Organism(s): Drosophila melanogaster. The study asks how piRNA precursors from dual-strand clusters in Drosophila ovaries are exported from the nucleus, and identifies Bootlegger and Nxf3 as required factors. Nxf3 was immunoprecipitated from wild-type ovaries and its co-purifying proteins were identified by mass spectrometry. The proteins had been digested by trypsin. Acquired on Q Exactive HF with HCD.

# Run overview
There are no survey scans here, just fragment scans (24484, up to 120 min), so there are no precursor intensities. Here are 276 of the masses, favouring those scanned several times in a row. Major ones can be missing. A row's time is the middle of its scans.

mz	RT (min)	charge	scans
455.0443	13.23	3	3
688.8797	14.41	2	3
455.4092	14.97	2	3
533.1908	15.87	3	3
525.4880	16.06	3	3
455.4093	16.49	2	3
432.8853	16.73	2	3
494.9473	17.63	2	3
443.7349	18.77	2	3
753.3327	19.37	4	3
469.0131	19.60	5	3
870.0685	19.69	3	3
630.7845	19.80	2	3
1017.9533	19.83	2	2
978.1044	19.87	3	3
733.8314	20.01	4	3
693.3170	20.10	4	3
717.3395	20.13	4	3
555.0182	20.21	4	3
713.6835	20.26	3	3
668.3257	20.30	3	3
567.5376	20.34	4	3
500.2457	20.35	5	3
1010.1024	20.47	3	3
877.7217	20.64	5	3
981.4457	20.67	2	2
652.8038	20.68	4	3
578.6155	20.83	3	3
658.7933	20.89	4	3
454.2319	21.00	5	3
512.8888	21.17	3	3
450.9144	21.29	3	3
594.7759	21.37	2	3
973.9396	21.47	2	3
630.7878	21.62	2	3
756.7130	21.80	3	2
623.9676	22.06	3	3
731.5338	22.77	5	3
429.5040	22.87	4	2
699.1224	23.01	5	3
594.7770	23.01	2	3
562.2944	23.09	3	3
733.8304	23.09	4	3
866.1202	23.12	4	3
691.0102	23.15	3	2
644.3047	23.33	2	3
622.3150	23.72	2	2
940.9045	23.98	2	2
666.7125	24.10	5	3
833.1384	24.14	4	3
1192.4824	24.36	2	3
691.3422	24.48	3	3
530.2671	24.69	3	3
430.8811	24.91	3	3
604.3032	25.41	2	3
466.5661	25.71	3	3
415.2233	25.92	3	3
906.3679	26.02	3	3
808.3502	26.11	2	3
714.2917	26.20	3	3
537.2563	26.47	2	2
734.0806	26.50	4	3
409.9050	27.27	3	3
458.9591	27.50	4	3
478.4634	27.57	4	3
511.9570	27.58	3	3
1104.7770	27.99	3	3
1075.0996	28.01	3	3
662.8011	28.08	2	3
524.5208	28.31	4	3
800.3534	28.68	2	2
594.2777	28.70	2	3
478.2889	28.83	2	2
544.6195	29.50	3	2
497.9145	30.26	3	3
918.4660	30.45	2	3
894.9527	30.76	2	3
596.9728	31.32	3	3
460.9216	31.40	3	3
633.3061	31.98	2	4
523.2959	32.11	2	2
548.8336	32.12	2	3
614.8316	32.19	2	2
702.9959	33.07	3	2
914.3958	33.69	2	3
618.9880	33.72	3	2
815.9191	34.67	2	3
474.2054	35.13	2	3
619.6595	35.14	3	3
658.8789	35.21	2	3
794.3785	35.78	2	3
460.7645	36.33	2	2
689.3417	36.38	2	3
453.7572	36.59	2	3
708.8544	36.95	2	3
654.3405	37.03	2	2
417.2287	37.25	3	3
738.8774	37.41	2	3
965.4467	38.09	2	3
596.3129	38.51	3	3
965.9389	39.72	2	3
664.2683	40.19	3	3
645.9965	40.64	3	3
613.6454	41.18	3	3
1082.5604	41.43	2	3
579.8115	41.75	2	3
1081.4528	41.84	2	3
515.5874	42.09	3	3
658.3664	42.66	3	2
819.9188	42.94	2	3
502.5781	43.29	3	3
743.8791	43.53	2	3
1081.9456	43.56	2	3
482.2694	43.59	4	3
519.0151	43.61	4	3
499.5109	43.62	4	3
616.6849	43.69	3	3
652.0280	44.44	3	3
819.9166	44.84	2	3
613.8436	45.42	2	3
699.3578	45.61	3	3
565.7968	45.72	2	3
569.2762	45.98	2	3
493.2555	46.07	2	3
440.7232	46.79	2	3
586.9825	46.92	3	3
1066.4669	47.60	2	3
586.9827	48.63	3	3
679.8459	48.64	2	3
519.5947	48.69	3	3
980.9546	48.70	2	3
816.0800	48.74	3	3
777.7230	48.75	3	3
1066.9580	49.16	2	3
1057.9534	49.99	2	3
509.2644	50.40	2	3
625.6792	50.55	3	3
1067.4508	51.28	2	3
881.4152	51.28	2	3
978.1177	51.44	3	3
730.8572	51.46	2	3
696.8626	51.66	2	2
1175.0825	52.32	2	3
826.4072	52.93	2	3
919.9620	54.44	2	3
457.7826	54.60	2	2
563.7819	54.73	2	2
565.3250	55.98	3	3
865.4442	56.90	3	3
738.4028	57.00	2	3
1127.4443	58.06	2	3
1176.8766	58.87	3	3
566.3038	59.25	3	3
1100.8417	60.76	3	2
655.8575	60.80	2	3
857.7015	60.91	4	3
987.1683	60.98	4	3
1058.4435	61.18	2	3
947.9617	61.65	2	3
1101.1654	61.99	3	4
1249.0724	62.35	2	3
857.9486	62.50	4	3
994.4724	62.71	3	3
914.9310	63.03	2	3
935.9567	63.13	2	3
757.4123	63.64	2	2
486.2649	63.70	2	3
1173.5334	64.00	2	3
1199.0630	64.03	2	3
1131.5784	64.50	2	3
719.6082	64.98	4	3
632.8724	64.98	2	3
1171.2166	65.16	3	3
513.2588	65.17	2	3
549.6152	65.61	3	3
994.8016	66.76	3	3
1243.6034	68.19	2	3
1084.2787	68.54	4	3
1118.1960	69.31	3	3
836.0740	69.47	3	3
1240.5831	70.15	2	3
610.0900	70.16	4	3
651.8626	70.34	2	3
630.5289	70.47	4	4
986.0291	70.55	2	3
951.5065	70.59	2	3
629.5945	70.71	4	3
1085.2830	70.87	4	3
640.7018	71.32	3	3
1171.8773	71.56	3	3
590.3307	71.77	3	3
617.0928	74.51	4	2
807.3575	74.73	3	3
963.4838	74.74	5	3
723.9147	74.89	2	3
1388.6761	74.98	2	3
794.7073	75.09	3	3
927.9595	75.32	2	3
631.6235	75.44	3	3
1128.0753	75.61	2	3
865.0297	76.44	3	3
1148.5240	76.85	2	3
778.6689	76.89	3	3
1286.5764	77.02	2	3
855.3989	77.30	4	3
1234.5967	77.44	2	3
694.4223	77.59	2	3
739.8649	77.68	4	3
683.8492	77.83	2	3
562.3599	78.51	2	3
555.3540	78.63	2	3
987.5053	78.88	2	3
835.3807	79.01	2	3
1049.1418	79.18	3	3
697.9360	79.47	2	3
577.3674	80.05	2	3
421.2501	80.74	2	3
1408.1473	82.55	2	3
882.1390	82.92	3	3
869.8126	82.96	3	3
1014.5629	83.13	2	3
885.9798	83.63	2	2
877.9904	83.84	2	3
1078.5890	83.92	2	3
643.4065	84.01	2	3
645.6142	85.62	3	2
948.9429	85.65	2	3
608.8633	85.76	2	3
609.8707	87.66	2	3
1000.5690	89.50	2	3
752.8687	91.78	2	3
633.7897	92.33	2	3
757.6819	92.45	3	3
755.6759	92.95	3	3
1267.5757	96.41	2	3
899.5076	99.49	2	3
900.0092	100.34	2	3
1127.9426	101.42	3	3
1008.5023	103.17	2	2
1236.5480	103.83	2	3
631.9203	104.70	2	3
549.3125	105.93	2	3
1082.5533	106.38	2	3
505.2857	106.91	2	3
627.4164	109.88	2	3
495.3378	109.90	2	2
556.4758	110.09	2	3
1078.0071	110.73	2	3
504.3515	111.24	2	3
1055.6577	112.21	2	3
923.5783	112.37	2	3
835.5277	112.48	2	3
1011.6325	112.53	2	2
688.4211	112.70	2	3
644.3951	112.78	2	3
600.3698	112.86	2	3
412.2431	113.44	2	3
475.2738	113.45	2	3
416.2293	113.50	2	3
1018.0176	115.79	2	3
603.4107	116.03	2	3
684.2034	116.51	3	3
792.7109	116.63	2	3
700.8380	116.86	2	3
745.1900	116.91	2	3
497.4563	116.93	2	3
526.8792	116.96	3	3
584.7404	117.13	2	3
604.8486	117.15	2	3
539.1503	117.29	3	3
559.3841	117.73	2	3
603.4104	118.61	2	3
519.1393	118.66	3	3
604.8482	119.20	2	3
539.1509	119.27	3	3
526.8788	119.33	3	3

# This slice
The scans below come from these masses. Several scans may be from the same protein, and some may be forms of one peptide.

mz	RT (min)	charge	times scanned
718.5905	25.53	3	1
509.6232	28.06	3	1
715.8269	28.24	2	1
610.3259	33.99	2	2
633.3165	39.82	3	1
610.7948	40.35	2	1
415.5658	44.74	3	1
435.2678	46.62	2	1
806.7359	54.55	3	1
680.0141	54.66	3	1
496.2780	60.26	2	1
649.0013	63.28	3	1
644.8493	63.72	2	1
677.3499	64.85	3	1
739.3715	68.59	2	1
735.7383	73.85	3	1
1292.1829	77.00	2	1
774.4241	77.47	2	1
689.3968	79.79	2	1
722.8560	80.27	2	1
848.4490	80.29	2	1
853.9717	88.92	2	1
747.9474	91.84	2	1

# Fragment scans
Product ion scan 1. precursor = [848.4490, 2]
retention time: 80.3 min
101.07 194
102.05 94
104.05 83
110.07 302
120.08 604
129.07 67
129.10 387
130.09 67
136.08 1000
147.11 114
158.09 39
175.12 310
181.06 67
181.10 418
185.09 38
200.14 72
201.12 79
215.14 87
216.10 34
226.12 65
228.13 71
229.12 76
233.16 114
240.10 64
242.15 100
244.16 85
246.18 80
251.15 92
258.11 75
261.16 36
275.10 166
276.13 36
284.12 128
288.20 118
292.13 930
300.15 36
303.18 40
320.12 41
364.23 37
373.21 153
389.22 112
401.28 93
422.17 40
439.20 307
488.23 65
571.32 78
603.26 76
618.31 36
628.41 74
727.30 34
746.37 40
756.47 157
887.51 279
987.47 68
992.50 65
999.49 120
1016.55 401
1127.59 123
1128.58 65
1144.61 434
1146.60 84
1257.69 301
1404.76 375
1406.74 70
Assignments: 175.12 y1 +R; 288.20 y2 +L; 401.28 y3 +L; 628.41 y5 +NL; 756.47 y6 +Q; 887.51 y7 +M; 1016.55 y8 +E; 1144.61 y9 +Q; 1257.69 y10 +L; 1404.76 y11 +F; 292.13 b2 +YQ; 439.20 b3 +F; 158.09 y1-17; 1127.59 y9-17; 275.10 b2-17; 422.17 b3-17; 200.14 internal NL-28; 228.13 internal NL; 233.16 internal FL-28; 240.10 internal QE-18; 242.15 internal LQ; 258.11 internal QE; 261.16 internal FL; 276.13 internal QF; 389.22 internal QFL; 101.07 immonium Q; 102.05 immonium E; 104.05 immonium M; 120.08 immonium F; 136.08 immonium Y
Best candidate: YQFLQEMQNLLLR (prob. 99%)

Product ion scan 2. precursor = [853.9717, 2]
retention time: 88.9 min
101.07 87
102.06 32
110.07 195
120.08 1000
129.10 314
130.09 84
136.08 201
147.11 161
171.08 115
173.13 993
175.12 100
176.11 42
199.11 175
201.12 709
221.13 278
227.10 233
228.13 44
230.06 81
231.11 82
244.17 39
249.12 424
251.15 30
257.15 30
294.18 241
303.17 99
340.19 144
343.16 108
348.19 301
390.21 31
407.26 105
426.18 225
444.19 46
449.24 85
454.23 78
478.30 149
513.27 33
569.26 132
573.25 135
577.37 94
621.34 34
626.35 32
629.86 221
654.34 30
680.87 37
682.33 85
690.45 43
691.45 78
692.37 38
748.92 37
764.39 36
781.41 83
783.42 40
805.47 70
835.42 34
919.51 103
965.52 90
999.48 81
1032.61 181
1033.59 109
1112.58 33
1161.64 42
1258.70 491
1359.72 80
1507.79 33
Assignments: 147.11 y1 +K; 294.18 y2 +F; 407.26 y3 +L; 478.30 y4 +A; 577.37 y5 +V; 690.45 y6 +L; 805.47 y7 +D; 919.51 y8 +N; 1032.61 y9 +L; 1161.64 y10 +E; 1258.70 y11 +P; 629.86 y11^2+; 201.12 b2 +SI; 348.19 b3 +F; 449.24 b4 +T; 129.10 y1-18; 130.09 y1-17; 621.34 y11-17^2+; 999.48 b9-18; 173.13 a2; 199.11 internal TP; 221.13 internal FT-28; 227.10 internal PE; 228.13 internal LN; 231.11 internal FT-18; 249.12 internal FT; 340.19 internal PEL; 343.16 internal LND; 454.23 internal PELN; 569.26 internal PELND; 682.33 internal PELNDL; 102.06 immonium E; 120.08 immonium F
Best candidate: SIFTPELNDLVALFK (prob. 99%)

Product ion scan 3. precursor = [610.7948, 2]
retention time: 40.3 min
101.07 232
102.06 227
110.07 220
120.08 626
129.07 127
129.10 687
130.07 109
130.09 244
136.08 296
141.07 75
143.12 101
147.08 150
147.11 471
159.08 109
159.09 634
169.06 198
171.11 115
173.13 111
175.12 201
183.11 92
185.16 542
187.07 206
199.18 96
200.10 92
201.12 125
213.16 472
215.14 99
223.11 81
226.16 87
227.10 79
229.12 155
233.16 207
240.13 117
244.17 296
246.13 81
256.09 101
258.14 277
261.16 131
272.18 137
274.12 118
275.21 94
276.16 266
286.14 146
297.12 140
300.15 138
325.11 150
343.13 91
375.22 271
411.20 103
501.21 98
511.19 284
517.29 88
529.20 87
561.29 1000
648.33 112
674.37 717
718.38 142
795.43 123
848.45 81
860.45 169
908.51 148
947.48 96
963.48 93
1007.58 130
Assignments: 147.11 y1 +K; 276.16 y2 +E; 187.07 b2 +EG; 129.10 y1-18; 130.09 y1-17; 258.14 y2-18; 169.06 b2-18; 102.06 a1; 159.08 a2; 101.07 immonium Q
Best candidate: EGKEEMQLEK (prob. 85%) / something unlisted (prob. 15%)

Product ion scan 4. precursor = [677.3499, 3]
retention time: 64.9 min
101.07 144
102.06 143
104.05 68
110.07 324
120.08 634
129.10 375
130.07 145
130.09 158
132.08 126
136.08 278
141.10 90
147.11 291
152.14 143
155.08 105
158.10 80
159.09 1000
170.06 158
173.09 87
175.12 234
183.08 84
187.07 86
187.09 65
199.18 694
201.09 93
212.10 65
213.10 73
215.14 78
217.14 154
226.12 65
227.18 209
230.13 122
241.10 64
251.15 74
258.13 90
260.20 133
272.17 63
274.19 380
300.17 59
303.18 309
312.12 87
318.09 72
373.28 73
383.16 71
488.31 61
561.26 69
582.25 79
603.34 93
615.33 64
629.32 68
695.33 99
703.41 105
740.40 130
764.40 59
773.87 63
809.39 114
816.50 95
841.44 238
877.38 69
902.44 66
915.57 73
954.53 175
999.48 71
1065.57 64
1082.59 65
Assignments: 147.11 y1 +K; 260.20 y2 +L; 373.28 y3 +L; 488.31 y4 +D; 603.34 y5 +D; 740.40 y6 +H; 841.44 y7 +T; 954.53 y8 +L; 1082.59 y9 +Q; 615.33 y10^2+ +F; 773.87 y13^2+ +DSD; 809.39 y14^2+ +A; 902.44 y15^2+ +W; 227.18 b2 +LL; 129.10 y1-18; 130.09 y1-17; 1065.57 y9-17; 199.18 a2; 187.07 internal AD; 215.14 internal LT; 230.13 internal WA-28; 258.13 internal WA; 272.17 internal LW-28; 300.17 internal LW; 318.09 internal DSD; 101.07 immonium Q; 110.07 immonium H; 120.08 immonium F; 159.09 immonium W
Best candidate: LLWADSDFQLTHDDLLK (prob. 99%)

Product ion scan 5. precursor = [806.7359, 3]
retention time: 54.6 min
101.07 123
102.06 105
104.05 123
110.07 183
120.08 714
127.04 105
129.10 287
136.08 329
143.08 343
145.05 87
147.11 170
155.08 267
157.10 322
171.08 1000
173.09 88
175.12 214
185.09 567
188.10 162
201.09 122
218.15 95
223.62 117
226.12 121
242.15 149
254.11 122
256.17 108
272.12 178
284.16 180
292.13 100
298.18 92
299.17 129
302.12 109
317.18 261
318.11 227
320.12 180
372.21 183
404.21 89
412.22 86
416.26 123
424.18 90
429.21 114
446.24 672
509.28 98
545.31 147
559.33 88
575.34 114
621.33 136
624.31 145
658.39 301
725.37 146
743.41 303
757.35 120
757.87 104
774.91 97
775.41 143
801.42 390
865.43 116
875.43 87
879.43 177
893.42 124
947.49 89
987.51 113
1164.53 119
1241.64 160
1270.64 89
Assignments: no assignments
Best candidate: no confident match

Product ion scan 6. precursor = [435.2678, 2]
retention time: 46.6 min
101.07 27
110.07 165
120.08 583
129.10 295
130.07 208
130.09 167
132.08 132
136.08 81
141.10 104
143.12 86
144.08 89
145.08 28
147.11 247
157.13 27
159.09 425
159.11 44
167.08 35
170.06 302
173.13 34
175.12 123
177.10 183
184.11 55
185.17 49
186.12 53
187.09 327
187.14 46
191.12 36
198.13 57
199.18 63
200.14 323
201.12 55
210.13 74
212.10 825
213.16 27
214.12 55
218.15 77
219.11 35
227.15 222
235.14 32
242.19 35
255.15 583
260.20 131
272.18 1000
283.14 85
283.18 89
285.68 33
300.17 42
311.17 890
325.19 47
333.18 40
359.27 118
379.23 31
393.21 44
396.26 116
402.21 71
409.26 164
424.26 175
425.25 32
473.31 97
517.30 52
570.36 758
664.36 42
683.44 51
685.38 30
Assignments: 147.11 y1 +K; 260.20 y2 +L; 359.27 y3 +V; 473.31 y4 +N; 570.36 y5 +P; 285.68 y5^2+; 683.44 y6 +I; 300.17 b2 +WI; 129.10 y1-18; 130.09 y1-17; 242.19 y2-18; 272.18 a2; 311.17 internal PNV; 325.19 internal IPN; 424.26 internal IPNV; 159.09 immonium W
Best candidate: WIPNVLK (prob. 99%)

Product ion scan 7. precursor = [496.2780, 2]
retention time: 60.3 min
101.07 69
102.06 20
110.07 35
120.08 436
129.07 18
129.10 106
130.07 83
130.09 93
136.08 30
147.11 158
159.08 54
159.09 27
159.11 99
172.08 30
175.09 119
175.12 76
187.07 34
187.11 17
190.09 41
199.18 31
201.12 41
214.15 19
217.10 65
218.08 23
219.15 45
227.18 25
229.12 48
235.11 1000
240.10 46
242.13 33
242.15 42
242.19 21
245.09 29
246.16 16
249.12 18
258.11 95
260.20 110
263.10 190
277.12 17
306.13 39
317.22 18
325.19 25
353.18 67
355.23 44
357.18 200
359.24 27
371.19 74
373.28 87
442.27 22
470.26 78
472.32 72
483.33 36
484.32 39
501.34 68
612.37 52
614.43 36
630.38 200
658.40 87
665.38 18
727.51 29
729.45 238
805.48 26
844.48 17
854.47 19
Assignments: 147.11 y1 +K; 260.20 y2 +L; 373.28 y3 +L; 501.34 y4 +Q; 630.38 y5 +E; 729.45 y6 +V; 263.10 b2 +DF; 129.10 y1-18; 130.09 y1-17; 242.19 y2-18; 483.33 y4-18; 612.37 y5-18; 245.09 b2-18; 235.11 a2; 199.18 internal LL-28; 201.12 internal VE-28; 214.15 internal QL-28; 227.18 internal LL; 229.12 internal VE; 240.10 internal EQ-18; 242.15 internal QL; 258.11 internal EQ; 353.18 internal EQL-18; 355.23 internal QLL; 357.18 internal VEQ; 371.19 internal EQL; 470.26 internal VEQL; 101.07 immonium Q; 102.06 immonium E; 120.08 immonium F
Best candidate: DFVEQLLK (prob. 99%)

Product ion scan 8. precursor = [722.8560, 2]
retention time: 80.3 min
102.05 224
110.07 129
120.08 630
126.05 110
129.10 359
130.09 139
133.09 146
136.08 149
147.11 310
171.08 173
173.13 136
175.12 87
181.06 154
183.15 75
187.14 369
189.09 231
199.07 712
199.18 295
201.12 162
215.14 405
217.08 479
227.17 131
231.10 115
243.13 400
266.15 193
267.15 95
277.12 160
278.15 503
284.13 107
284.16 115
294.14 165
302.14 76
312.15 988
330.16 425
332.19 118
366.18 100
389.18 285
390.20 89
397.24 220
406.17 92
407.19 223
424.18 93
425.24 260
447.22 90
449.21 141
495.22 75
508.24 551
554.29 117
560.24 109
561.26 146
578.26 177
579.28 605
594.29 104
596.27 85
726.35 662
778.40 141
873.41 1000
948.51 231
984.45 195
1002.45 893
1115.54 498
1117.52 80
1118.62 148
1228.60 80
Assignments: 147.11 y1 +K; 278.15 y2 +M; 407.19 y3 +E; 508.24 y4 +T; 579.28 y5 +A; 726.35 y6 +F; 873.41 y7 +F; 1002.45 y8 +E; 1115.54 y9 +L; 217.08 b2 +ES; 330.16 b3 +L; 129.10 y1-18; 130.09 y1-17; 389.18 y3-18; 561.26 y5-18; 984.45 y8-18; 199.07 b2-18; 312.15 b3-18; 425.24 b4-18; 554.29 b5-18; 102.05 a1; 189.09 a2; 173.13 internal SL-28; 199.18 internal LL-28; 201.12 internal SL; 215.14 internal LE-28; 227.17 internal LL; 231.10 internal TE; 243.13 internal LE; 277.12 internal EF; 406.17 internal EFF-18; 424.18 internal EFF; 495.22 internal EFFA; 120.08 immonium F
Best candidate: ESLLEFFATEMK (prob. 99%)

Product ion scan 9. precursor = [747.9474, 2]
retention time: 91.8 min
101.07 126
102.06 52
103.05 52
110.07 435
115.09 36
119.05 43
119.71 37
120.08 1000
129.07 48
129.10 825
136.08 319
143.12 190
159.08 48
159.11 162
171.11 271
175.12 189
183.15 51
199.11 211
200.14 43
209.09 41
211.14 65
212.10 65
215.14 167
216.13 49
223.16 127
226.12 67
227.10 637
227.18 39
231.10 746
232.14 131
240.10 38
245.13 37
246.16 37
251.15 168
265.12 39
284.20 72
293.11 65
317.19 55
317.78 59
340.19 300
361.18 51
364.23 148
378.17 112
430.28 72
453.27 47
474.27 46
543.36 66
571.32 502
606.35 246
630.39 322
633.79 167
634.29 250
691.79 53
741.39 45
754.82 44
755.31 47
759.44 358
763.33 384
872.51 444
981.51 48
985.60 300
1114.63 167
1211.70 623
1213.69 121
Assignments: 175.12 y1 +R; 246.16 y2 +A; 317.19 y3 +A; 430.28 y4 +L; 543.36 y5 +L; 630.39 y6 +S; 759.44 y7 +E; 872.51 y8 +L; 985.60 y9 +I; 1114.63 y10 +E; 1211.70 y11 +P; 606.35 y11^2+; 171.11 b2 +GL; 284.20 b3 +L; 143.12 a2; 340.19 internal LPE; 453.27 internal LLPE; 102.06 immonium E
Best candidate: GLLPEILESLLAAR (prob. 99%)

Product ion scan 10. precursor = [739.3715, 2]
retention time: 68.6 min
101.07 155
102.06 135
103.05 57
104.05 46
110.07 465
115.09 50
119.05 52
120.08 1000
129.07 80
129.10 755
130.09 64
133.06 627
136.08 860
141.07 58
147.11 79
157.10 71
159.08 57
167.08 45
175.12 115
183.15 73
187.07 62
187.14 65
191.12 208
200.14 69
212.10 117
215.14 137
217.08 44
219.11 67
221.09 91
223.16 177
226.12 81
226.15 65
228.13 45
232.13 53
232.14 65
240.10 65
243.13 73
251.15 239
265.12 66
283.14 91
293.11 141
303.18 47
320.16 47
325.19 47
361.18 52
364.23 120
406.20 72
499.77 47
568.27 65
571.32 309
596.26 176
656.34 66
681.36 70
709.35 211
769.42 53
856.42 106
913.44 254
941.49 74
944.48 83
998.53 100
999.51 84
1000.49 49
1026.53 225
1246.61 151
Assignments: 133.06 y1 +N; 232.13 y2 +V; 217.08 b2 +SE; 596.26 b5 +LEH; 709.35 b6 +L; 856.42 b7 +F; 913.44 b8 +G; 1026.53 b9 +L; 1246.61 b11 +YG; 681.36 a6; 998.53 a9; 129.10 internal GV-28; 157.10 internal GV; 215.14 internal EL-28; 221.09 internal YG; 223.16 internal HL-28; 243.13 internal EL; 251.15 internal HL; 320.16 internal YGV; 102.06 immonium E; 110.07 immonium H; 120.08 immonium F; 136.08 immonium Y
Best candidate: SELEHLFGLYGVN (prob. 99%)

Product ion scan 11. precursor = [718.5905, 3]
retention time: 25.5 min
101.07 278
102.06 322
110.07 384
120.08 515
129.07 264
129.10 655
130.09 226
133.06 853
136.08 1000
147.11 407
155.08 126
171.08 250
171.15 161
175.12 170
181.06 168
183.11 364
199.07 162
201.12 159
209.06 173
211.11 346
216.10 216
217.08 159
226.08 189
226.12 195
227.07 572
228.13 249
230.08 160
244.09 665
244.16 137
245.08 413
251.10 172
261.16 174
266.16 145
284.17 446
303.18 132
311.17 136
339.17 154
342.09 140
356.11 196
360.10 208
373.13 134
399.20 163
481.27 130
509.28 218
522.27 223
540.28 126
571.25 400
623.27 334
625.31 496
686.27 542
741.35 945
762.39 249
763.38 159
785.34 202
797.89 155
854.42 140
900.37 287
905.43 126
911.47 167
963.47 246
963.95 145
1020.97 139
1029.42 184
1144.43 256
Assignments: 147.11 y1 +K; 284.17 y2 +H; 399.20 y3 +D; 571.25 y5 +GD; 686.27 y6 +D; 785.34 y7 +V; 900.37 y8 +D; 1029.42 y9 +E; 1144.43 y10 +D; 244.09 b2 +DQ; 373.13 b3 +E; 129.10 y1-18; 130.09 y1-17; 266.16 y2-18; 226.08 b2-18; 227.07 b2-17; 356.11 b3-17; 216.10 a2; 342.09 internal DED-18; 360.10 internal DED; 101.07 immonium Q; 102.06 immonium E; 110.07 immonium H; 136.08 immonium Y
Best candidate: DQEDEDDYDEDVDGDDHK (prob. 99%)

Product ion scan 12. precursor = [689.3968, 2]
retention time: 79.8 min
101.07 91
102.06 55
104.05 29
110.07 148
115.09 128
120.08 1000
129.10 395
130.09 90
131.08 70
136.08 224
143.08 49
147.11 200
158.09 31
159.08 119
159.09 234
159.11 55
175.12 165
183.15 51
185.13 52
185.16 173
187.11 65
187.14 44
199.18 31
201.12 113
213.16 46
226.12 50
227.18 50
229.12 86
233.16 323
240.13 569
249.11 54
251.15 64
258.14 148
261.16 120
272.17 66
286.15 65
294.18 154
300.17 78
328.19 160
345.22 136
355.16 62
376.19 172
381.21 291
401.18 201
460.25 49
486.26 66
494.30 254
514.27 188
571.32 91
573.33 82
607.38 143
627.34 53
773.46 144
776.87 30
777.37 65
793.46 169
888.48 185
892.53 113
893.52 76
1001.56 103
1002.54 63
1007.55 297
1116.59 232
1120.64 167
Assignments: 147.11 y1 +K; 294.18 y2 +F; 381.21 y3 +S; 494.30 y4 +L; 607.38 y5 +I; 793.46 y6 +W; 892.53 y7 +V; 1007.55 y8 +D; 1120.64 y9 +I; 159.08 b2 +AS; 258.14 b3 +V; 129.10 y1-18; 130.09 y1-17; 240.13 b3-18; 131.08 a2; 159.11 internal SV-28; 185.16 internal VI-28; 187.11 internal SV; 199.18 internal IL-28; 201.12 internal LS; 213.16 internal VI; 227.18 internal IL; 229.12 internal ID; 272.17 internal WI-28; 286.15 internal VW; 300.17 internal WI; 328.19 internal VID; 401.18 internal DVW; 514.27 internal IDVW; 120.08 immonium F; 159.09 immonium W
Best candidate: ASVIDVWILSFK (prob. 99%)

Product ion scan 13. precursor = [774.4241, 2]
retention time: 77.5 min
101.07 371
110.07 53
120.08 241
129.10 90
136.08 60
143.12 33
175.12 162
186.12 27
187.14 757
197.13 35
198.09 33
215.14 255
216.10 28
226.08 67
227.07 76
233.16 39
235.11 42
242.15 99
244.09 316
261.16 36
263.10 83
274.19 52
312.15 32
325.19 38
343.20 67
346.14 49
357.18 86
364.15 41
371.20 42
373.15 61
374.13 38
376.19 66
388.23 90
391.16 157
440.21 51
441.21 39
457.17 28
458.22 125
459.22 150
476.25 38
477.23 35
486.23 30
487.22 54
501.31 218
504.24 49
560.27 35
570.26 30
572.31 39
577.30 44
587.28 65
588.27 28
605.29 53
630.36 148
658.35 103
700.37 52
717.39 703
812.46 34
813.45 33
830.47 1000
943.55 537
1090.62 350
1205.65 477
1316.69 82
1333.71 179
Assignments: 175.12 y1 +R; 274.19 y2 +V; 388.23 y3 +N; 501.31 y4 +L; 630.36 y5 +E; 717.39 y6 +S; 830.47 y7 +L; 943.55 y8 +I; 1090.62 y9 +F; 1205.65 y10 +D; 1333.71 y11 +Q; 215.14 b2 +TL; 343.20 b3 +Q; 458.22 b4 +D; 605.29 b5 +F; 371.20 y3-17; 812.46 y7-18; 1316.69 y11-17; 658.35 y11-18^2+; 197.13 b2-18; 325.19 b3-18; 440.21 b4-18; 587.28 b5-18; 588.27 b5-17; 700.37 b6-18; 813.45 b7-18; 187.14 a2; 577.30 a5; 216.10 internal QD-28; 233.16 internal FI-28; 235.11 internal DF-28; 242.15 internal LQ; 244.09 internal QD; 261.16 internal FI; 263.10 internal DF; 357.18 internal LQD; 376.19 internal DFI; 391.16 internal QDF; 504.24 internal LQDF; 101.07 immonium Q; 120.08 immonium F
Best candidate: TLQDFILSELNVR (prob. 99%)

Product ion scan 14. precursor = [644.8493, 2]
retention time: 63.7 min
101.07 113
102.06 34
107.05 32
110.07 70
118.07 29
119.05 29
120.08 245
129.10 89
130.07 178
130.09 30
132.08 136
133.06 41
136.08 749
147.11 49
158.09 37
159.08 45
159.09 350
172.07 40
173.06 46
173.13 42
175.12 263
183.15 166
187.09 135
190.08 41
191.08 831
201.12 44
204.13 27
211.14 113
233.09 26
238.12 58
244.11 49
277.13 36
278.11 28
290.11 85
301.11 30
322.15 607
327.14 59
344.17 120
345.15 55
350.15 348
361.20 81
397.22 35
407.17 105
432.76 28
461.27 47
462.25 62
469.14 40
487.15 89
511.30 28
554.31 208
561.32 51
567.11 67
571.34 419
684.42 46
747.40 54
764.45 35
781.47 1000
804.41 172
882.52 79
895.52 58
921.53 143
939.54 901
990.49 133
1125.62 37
Assignments: 175.12 y1 +R; 361.20 y2 +W; 571.34 y4 +PI; 684.42 y5 +I; 781.47 y6 +P; 882.52 y7 +T; 939.54 y8 +G; 1125.62 y9 +W; 350.15 b2 +YW; 407.17 b3 +G; 158.09 y1-17; 344.17 y2-17; 554.31 y4-17; 764.45 y6-17; 432.76 y7-18^2+; 921.53 y8-18; 461.27 y8-18^2+; 322.15 a2; 159.08 internal GT; 183.15 internal PI-28; 211.14 internal PI; 397.22 internal PIW; 136.08 immonium Y; 159.09 immonium W
Best candidate: YWGTPIPIWR (prob. 99%)
Likely co-fragmented peptide: DGQWGWVTWR/2 at m/z 645.81, with 173.06 b2; 301.11 b3; 462.25 y3; 747.40 y5; 804.41 y6; 990.49 y7

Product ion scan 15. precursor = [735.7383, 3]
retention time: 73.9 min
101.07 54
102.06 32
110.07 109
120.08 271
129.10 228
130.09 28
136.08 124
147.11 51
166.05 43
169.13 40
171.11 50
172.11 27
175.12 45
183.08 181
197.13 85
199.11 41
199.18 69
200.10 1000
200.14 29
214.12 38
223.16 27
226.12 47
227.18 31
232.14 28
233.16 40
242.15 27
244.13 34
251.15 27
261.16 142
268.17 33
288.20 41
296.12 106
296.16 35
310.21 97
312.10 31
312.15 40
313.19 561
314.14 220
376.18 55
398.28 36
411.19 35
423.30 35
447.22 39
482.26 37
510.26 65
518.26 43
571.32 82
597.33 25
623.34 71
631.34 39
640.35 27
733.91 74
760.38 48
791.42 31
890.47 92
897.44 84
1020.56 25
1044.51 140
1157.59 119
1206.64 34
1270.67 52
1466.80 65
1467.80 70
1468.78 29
Assignments: 147.11 y1 +K; 261.16 y2 +N; 376.18 y3 +D; 447.22 y4 +A; 518.26 y5 +A; 631.34 y6 +L; 760.38 y7 +E; 897.44 y8 +H; 1044.51 y9 +F; 1157.59 y10 +I; 1270.67 y11 +L; 1466.80 y13 +PV; 733.91 y13^2+; 791.42 y14^2+ +D; 890.47 y16^2+ +PT; 200.10 b2 +AQ; 313.19 b3 +L; 129.10 y1-18; 130.09 y1-17; 244.13 y2-17; 183.08 b2-17; 296.16 b3-17; 172.11 a2; 169.13 internal PV-28; 171.11 internal PT-28; 197.13 internal PV; 199.11 internal PT; 199.18 internal LI-28; 227.18 internal LI; 242.15 internal QL; 296.12 internal PTD-18; 310.21 internal PVL; 312.15 internal DPV; 314.14 internal PTD; 411.19 internal PTDP; 423.30 internal PVLI; 510.26 internal PTDPV; 623.34 internal PTDPVL; 101.07 immonium Q; 102.06 immonium E; 110.07 immonium H; 120.08 immonium F; 1467.80 y13 13C
Best candidate: AQLIPTDPVLIFHELAADNK (prob. 99%)

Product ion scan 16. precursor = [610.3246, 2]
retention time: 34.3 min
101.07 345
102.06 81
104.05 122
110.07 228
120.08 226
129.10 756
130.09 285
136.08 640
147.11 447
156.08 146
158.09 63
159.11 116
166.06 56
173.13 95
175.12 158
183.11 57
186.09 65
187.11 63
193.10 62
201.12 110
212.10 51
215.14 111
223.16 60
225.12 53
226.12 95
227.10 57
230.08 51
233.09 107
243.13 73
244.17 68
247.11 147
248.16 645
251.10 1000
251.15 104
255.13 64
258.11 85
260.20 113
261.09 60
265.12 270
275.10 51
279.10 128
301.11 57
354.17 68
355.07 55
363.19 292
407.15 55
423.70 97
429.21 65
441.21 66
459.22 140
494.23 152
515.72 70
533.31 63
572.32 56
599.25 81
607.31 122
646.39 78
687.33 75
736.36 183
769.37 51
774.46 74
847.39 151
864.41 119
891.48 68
Assignments: 147.11 y1 +K; 260.20 y2 +L; 533.31 y5 +MAA; 646.39 y6 +I; 774.46 y7 +Q; 687.33 b6; 129.10 y1-18; 130.09 y1-17; 101.07 immonium Q; 104.05 immonium M
Best candidate: DSDKQIMAALK (prob. 90%)

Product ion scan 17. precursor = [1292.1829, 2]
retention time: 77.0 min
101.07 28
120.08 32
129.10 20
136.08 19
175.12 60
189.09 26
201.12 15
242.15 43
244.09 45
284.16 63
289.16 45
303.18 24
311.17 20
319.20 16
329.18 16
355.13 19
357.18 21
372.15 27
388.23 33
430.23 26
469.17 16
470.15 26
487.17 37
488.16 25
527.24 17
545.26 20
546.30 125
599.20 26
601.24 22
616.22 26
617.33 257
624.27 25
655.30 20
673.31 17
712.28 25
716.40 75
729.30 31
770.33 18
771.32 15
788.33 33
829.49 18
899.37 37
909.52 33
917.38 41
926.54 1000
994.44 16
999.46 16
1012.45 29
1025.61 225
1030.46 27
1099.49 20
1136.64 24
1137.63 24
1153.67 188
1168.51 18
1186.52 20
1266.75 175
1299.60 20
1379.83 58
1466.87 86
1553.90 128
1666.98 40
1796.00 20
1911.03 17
Assignments: 175.12 y1 +R; 289.16 y2 +N; 388.23 y3 +V; 546.30 y5 +GT; 617.33 y6 +A; 716.40 y7 +V; 829.49 y8 +L; 926.54 y9 +P; 1025.61 y10 +V; 1153.67 y11 +Q; 1266.75 y12 +L; 1379.83 y13 +L; 1466.87 y14 +S; 1553.90 y15 +S; 1666.98 y16 +L; 1911.03 y18 +DE; 189.09 b2 +TS; 430.23 b4 +IQ; 545.26 b5 +D; 673.31 b6 +Q; 788.33 b7 +D; 917.38 b8 +E; 1030.46 b9 +L; 909.52 y9-17; 1136.64 y11-17; 284.16 b3-18; 527.24 b5-18; 655.30 b6-18; 770.33 b7-18; 899.37 b8-18; 1012.45 b9-18; 1099.49 b10-18; 1186.52 b11-18; 1299.60 b12-18; 201.12 internal SI; 242.15 internal IQ; 244.09 internal QD; 311.17 internal SIQ-18; 329.18 internal SIQ; 357.18 internal IQD; 372.15 internal QDQ; 487.17 internal QDQD; 488.16 internal DQDE; 101.07 immonium Q; 1137.63 y11-17 13C
Best candidate: TSIQDQDELSSLLQVPLVAGTVNR (prob. 99%)

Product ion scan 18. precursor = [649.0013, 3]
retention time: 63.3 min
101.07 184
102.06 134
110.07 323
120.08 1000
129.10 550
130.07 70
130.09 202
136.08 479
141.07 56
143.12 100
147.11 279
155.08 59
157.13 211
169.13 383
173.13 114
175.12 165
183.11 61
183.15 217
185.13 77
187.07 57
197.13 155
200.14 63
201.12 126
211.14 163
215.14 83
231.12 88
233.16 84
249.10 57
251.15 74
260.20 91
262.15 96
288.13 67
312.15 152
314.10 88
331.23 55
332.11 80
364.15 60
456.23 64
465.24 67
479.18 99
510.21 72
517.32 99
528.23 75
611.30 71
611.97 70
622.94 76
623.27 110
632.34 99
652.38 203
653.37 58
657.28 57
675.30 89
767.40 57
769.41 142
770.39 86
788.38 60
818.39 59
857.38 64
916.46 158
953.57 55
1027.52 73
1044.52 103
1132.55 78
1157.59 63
Assignments: 147.11 y1 +K; 260.20 y2 +I; 331.23 y3 +A; 517.32 y4 +W; 632.34 y5 +D; 769.41 y6 +H; 916.46 y7 +F; 1044.52 y8 +Q; 1157.59 y9 +I; 818.39 y13^2+; 611.30 y15^3+ +PV; 211.14 b2 +LP; 788.38 b7; 129.10 y1-18; 130.09 y1-17; 1027.52 y8-17; 183.15 a2; 312.15 internal PVD; 314.10 internal DSE-18; 332.11 internal DSE; 364.15 internal SEF; 479.18 internal DSEF; 510.21 internal HDWA; 528.23 internal PVDSE; 675.30 internal PVDSEF; 101.07 immonium Q; 102.06 immonium E; 110.07 immonium H; 120.08 immonium F
Best candidate: LPVDSEFIQFHDWAIK (prob. 99%)

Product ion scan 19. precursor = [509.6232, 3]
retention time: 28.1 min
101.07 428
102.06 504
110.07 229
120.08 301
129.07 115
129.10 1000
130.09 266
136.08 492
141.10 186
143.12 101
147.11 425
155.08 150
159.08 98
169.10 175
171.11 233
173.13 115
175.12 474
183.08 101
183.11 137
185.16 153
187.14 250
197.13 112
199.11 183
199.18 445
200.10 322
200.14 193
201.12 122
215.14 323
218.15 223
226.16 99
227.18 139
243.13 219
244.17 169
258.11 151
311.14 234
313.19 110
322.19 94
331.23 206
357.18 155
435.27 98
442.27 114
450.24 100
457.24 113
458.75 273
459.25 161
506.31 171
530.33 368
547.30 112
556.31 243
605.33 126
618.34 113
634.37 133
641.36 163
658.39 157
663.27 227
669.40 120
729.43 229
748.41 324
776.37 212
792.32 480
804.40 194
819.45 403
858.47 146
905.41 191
Assignments: 147.11 y1 +K; 218.15 y2 +A; 331.23 y3 +L; 530.33 y5 +AQ; 658.39 y6 +Q; 729.43 y7 +A; 858.47 y8 +E; 200.14 b2 +AK; 457.24 b4 +QE; 556.31 b5 +V; 669.40 b6 +L; 129.10 y1-18; 130.09 y1-17; 201.12 y2-17; 442.27 y4-17; 641.36 y6-17; 183.11 b2-17; 313.19 internal AQL; 357.18 internal QEV; 101.07 immonium Q; 102.06 immonium E
Best candidate: AKQEVLEAQAQLAK (prob. 99%)

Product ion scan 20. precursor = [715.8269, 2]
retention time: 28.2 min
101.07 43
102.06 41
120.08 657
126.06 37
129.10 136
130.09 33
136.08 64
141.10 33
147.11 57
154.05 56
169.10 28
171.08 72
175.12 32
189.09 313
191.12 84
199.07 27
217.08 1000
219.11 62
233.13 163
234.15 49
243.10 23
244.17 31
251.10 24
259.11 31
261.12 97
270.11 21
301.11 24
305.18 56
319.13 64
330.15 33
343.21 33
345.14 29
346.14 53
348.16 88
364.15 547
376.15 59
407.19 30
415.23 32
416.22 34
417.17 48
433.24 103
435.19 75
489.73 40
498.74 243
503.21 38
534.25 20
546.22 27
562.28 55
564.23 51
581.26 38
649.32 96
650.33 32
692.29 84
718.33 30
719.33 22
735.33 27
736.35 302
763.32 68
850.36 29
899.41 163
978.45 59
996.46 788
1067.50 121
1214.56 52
Assignments: 147.11 y1 +K; 234.15 y2 +S; 305.18 y3 +A; 433.24 y4 +Q; 562.28 y5 +E; 649.32 y6 +S; 736.35 y7 +S; 899.41 y8 +Y; 996.46 y9 +P; 498.74 y9^2+; 1067.50 y10 +A; 534.25 y10^2+; 1214.56 y11 +F; 217.08 b2 +SE; 364.15 b3 +F; 435.19 b4 +A; 129.10 y1-18; 130.09 y1-17; 415.23 y4-18; 718.33 y7-18; 978.45 y9-18; 489.73 y9-18^2+; 199.07 b2-18; 346.14 b3-18; 417.17 b4-18; 189.09 a2; 407.19 a4; 141.10 internal AP-28; 169.10 internal AP; 191.12 internal FA-28; 219.11 internal FA; 233.13 internal PY-28; 251.10 internal YS; 261.12 internal PY; 330.15 internal EFA-18; 345.14 internal SEQ; 348.16 internal EFA; 564.23 internal PYSSE; 692.29 internal PYSSEQ; 101.07 immonium Q; 102.06 immonium E; 120.08 immonium F; 136.08 immonium Y
Best candidate: SEFAPYSSEQASK (prob. 99%)

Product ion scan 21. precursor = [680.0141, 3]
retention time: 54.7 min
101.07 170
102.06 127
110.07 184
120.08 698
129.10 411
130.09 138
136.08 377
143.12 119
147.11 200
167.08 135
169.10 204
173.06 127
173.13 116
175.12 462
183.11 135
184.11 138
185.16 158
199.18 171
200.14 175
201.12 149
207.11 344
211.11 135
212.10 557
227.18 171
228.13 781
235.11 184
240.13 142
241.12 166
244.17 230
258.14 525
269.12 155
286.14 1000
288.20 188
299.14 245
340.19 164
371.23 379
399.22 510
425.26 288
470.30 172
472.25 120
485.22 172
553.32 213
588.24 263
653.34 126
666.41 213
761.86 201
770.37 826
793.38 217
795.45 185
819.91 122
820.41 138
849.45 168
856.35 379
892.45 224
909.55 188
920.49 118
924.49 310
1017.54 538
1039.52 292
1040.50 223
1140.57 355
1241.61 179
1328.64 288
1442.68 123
Assignments: 175.12 y1 +R; 288.20 y2 +L; 425.26 y3 +H; 553.32 y4 +Q; 666.41 y5 +L; 795.45 y6 +E; 924.49 y7 +E; 1039.52 y8 +D; 1140.57 y9 +T; 1241.61 y10 +T; 1328.64 y11 +S; 1442.68 y12 +N; 770.37 y13^2+ +P; 819.91 y14^2+ +V; 173.06 b2 +N(deam)G; 286.14 b3 +L; 399.22 b4 +L; 761.86 y13-17^2+; 258.14 a3; 371.23 a4; 299.14 internal PNS; 101.07 immonium Q; 102.06 immonium E; 110.07 immonium H; 820.41 y14^2+ 13C
Best candidate: N(deam)GLLVPNSTTDEELQHLR isolated at M+1 (prob. 90%)

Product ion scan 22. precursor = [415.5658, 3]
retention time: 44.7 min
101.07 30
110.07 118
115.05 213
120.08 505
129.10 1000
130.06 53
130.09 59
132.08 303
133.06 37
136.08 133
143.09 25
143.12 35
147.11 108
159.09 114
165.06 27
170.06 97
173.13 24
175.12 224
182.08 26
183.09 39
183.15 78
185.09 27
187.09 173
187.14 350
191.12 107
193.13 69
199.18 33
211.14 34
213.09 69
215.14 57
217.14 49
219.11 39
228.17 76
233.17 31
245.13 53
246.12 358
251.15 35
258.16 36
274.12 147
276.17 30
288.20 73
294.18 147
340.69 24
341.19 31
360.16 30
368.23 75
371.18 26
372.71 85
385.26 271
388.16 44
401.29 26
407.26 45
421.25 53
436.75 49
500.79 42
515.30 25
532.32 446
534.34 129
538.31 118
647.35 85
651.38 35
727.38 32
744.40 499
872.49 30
Assignments: 175.12 y1 +R; 288.20 y2 +I; 385.26 y3 +P; 193.13 y3^2+; 532.32 y4 +F; 647.35 y5 +D; 744.40 y6 +P; 372.71 y6^2+; 872.49 y7 +K; 436.75 y7^2+; 274.12 b2 +SW; 368.23 y3-17; 515.30 y4-17; 727.38 y6-17; 246.12 a2; 183.15 internal PI-28; 185.09 internal PD-28; 211.14 internal PI; 213.09 internal PD; 228.17 internal VK; 360.16 internal PDF; 120.08 immonium F; 159.09 immonium W
Best candidate: SWVKPDFPIR (prob. 98%)

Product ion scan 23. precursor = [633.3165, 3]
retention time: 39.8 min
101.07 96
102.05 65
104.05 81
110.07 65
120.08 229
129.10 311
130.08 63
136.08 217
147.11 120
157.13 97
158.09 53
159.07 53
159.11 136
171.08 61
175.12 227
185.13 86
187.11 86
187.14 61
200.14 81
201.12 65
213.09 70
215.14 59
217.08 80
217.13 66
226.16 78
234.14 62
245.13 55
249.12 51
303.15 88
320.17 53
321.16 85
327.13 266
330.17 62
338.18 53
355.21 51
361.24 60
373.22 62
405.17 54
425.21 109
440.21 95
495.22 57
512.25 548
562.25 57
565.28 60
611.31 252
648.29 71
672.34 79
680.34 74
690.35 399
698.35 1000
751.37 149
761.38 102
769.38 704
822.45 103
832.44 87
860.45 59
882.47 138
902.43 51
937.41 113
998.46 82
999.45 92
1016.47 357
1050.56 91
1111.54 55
Assignments: no assignments
Best candidate: no reliable match

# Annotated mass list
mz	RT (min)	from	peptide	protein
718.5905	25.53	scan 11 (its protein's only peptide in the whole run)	DQEDEDDYDEDVDGDDHK	swa (rests on one peptide)
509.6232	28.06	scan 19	AKQEVLEAQAQLAK	IleRS
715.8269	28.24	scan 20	SEFAPYSSEQASK	IleRS
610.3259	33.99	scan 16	DSDKQIMAALK	IleRS
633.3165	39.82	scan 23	unlabelled	-
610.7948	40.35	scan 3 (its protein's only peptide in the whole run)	EGKEEMQLEK	Uncharacterized protein (M9PJP8) (rests on one peptide)
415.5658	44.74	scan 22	SWVKPDFPIR	GM13341p (Q9VNH2)
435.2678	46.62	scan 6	WIPNVLK	GM13341p (Q9VNH2)
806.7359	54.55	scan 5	unlabelled	-
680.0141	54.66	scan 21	N(deam)GLLVPNSTTDEELQHLR isolated at M+1	eIF6
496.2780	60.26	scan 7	DFVEQLLK	GM13341p (Q9VNH2)
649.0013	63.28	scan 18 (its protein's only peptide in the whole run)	LPVDSEFIQFHDWAIK	TIP41-like protein (Q9W5W6) (rests on one peptide)
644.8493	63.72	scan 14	YWGTPIPIWR	IleRS
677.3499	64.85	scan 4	LLWADSDFQLTHDDLLK	GM13341p (Q9VNH2)
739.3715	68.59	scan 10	SELEHLFGLYGVN	IleRS
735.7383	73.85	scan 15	AQLIPTDPVLIFHELAADNK	IleRS
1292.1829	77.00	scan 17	TSIQDQDELSSLLQVPLVAGTVNR	eIF6
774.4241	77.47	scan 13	TLQDFILSELNVR	IleRS
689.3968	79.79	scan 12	ASVIDVWILSFK	IleRS
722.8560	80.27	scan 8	ESLLEFFATEMK	IleRS
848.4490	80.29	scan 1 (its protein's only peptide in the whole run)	YQFLQEMQNLLLR	Ufd4 (rests on one peptide)
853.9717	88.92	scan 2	SIFTPELNDLVALFK	GM13341p (Q9VNH2)
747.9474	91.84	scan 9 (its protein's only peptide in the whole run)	GLLPEILESLLAAR	PolD1 (rests on one peptide)

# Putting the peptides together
- Scans 2, 4, 6, 7 and 22: 5 peptides of GM13341p (Dmel\CG2100, Q9VNH2). These scans cover residues 70-84, 389-396, 409-418 and 441-464 of its 477 residues.
- Scans 8, 10, 12, 13, 14, 15, 16, 19 and 20: 9 peptides of Isoleucine--tRNA ligase, cytoplasmic (IleRS, Q8MSW0). These scans cover residues 381-391, 471-480, 705-728, 879-891, 1013-1046, 1061-1073 and 1145-1157 of its 1229 residues.
- Scans 17 and 21: 2 peptides of Eukaryotic translation initiation factor 6 (eIF6, P56538). These scans cover residues 68-85 and 165-188 of its 245 residues.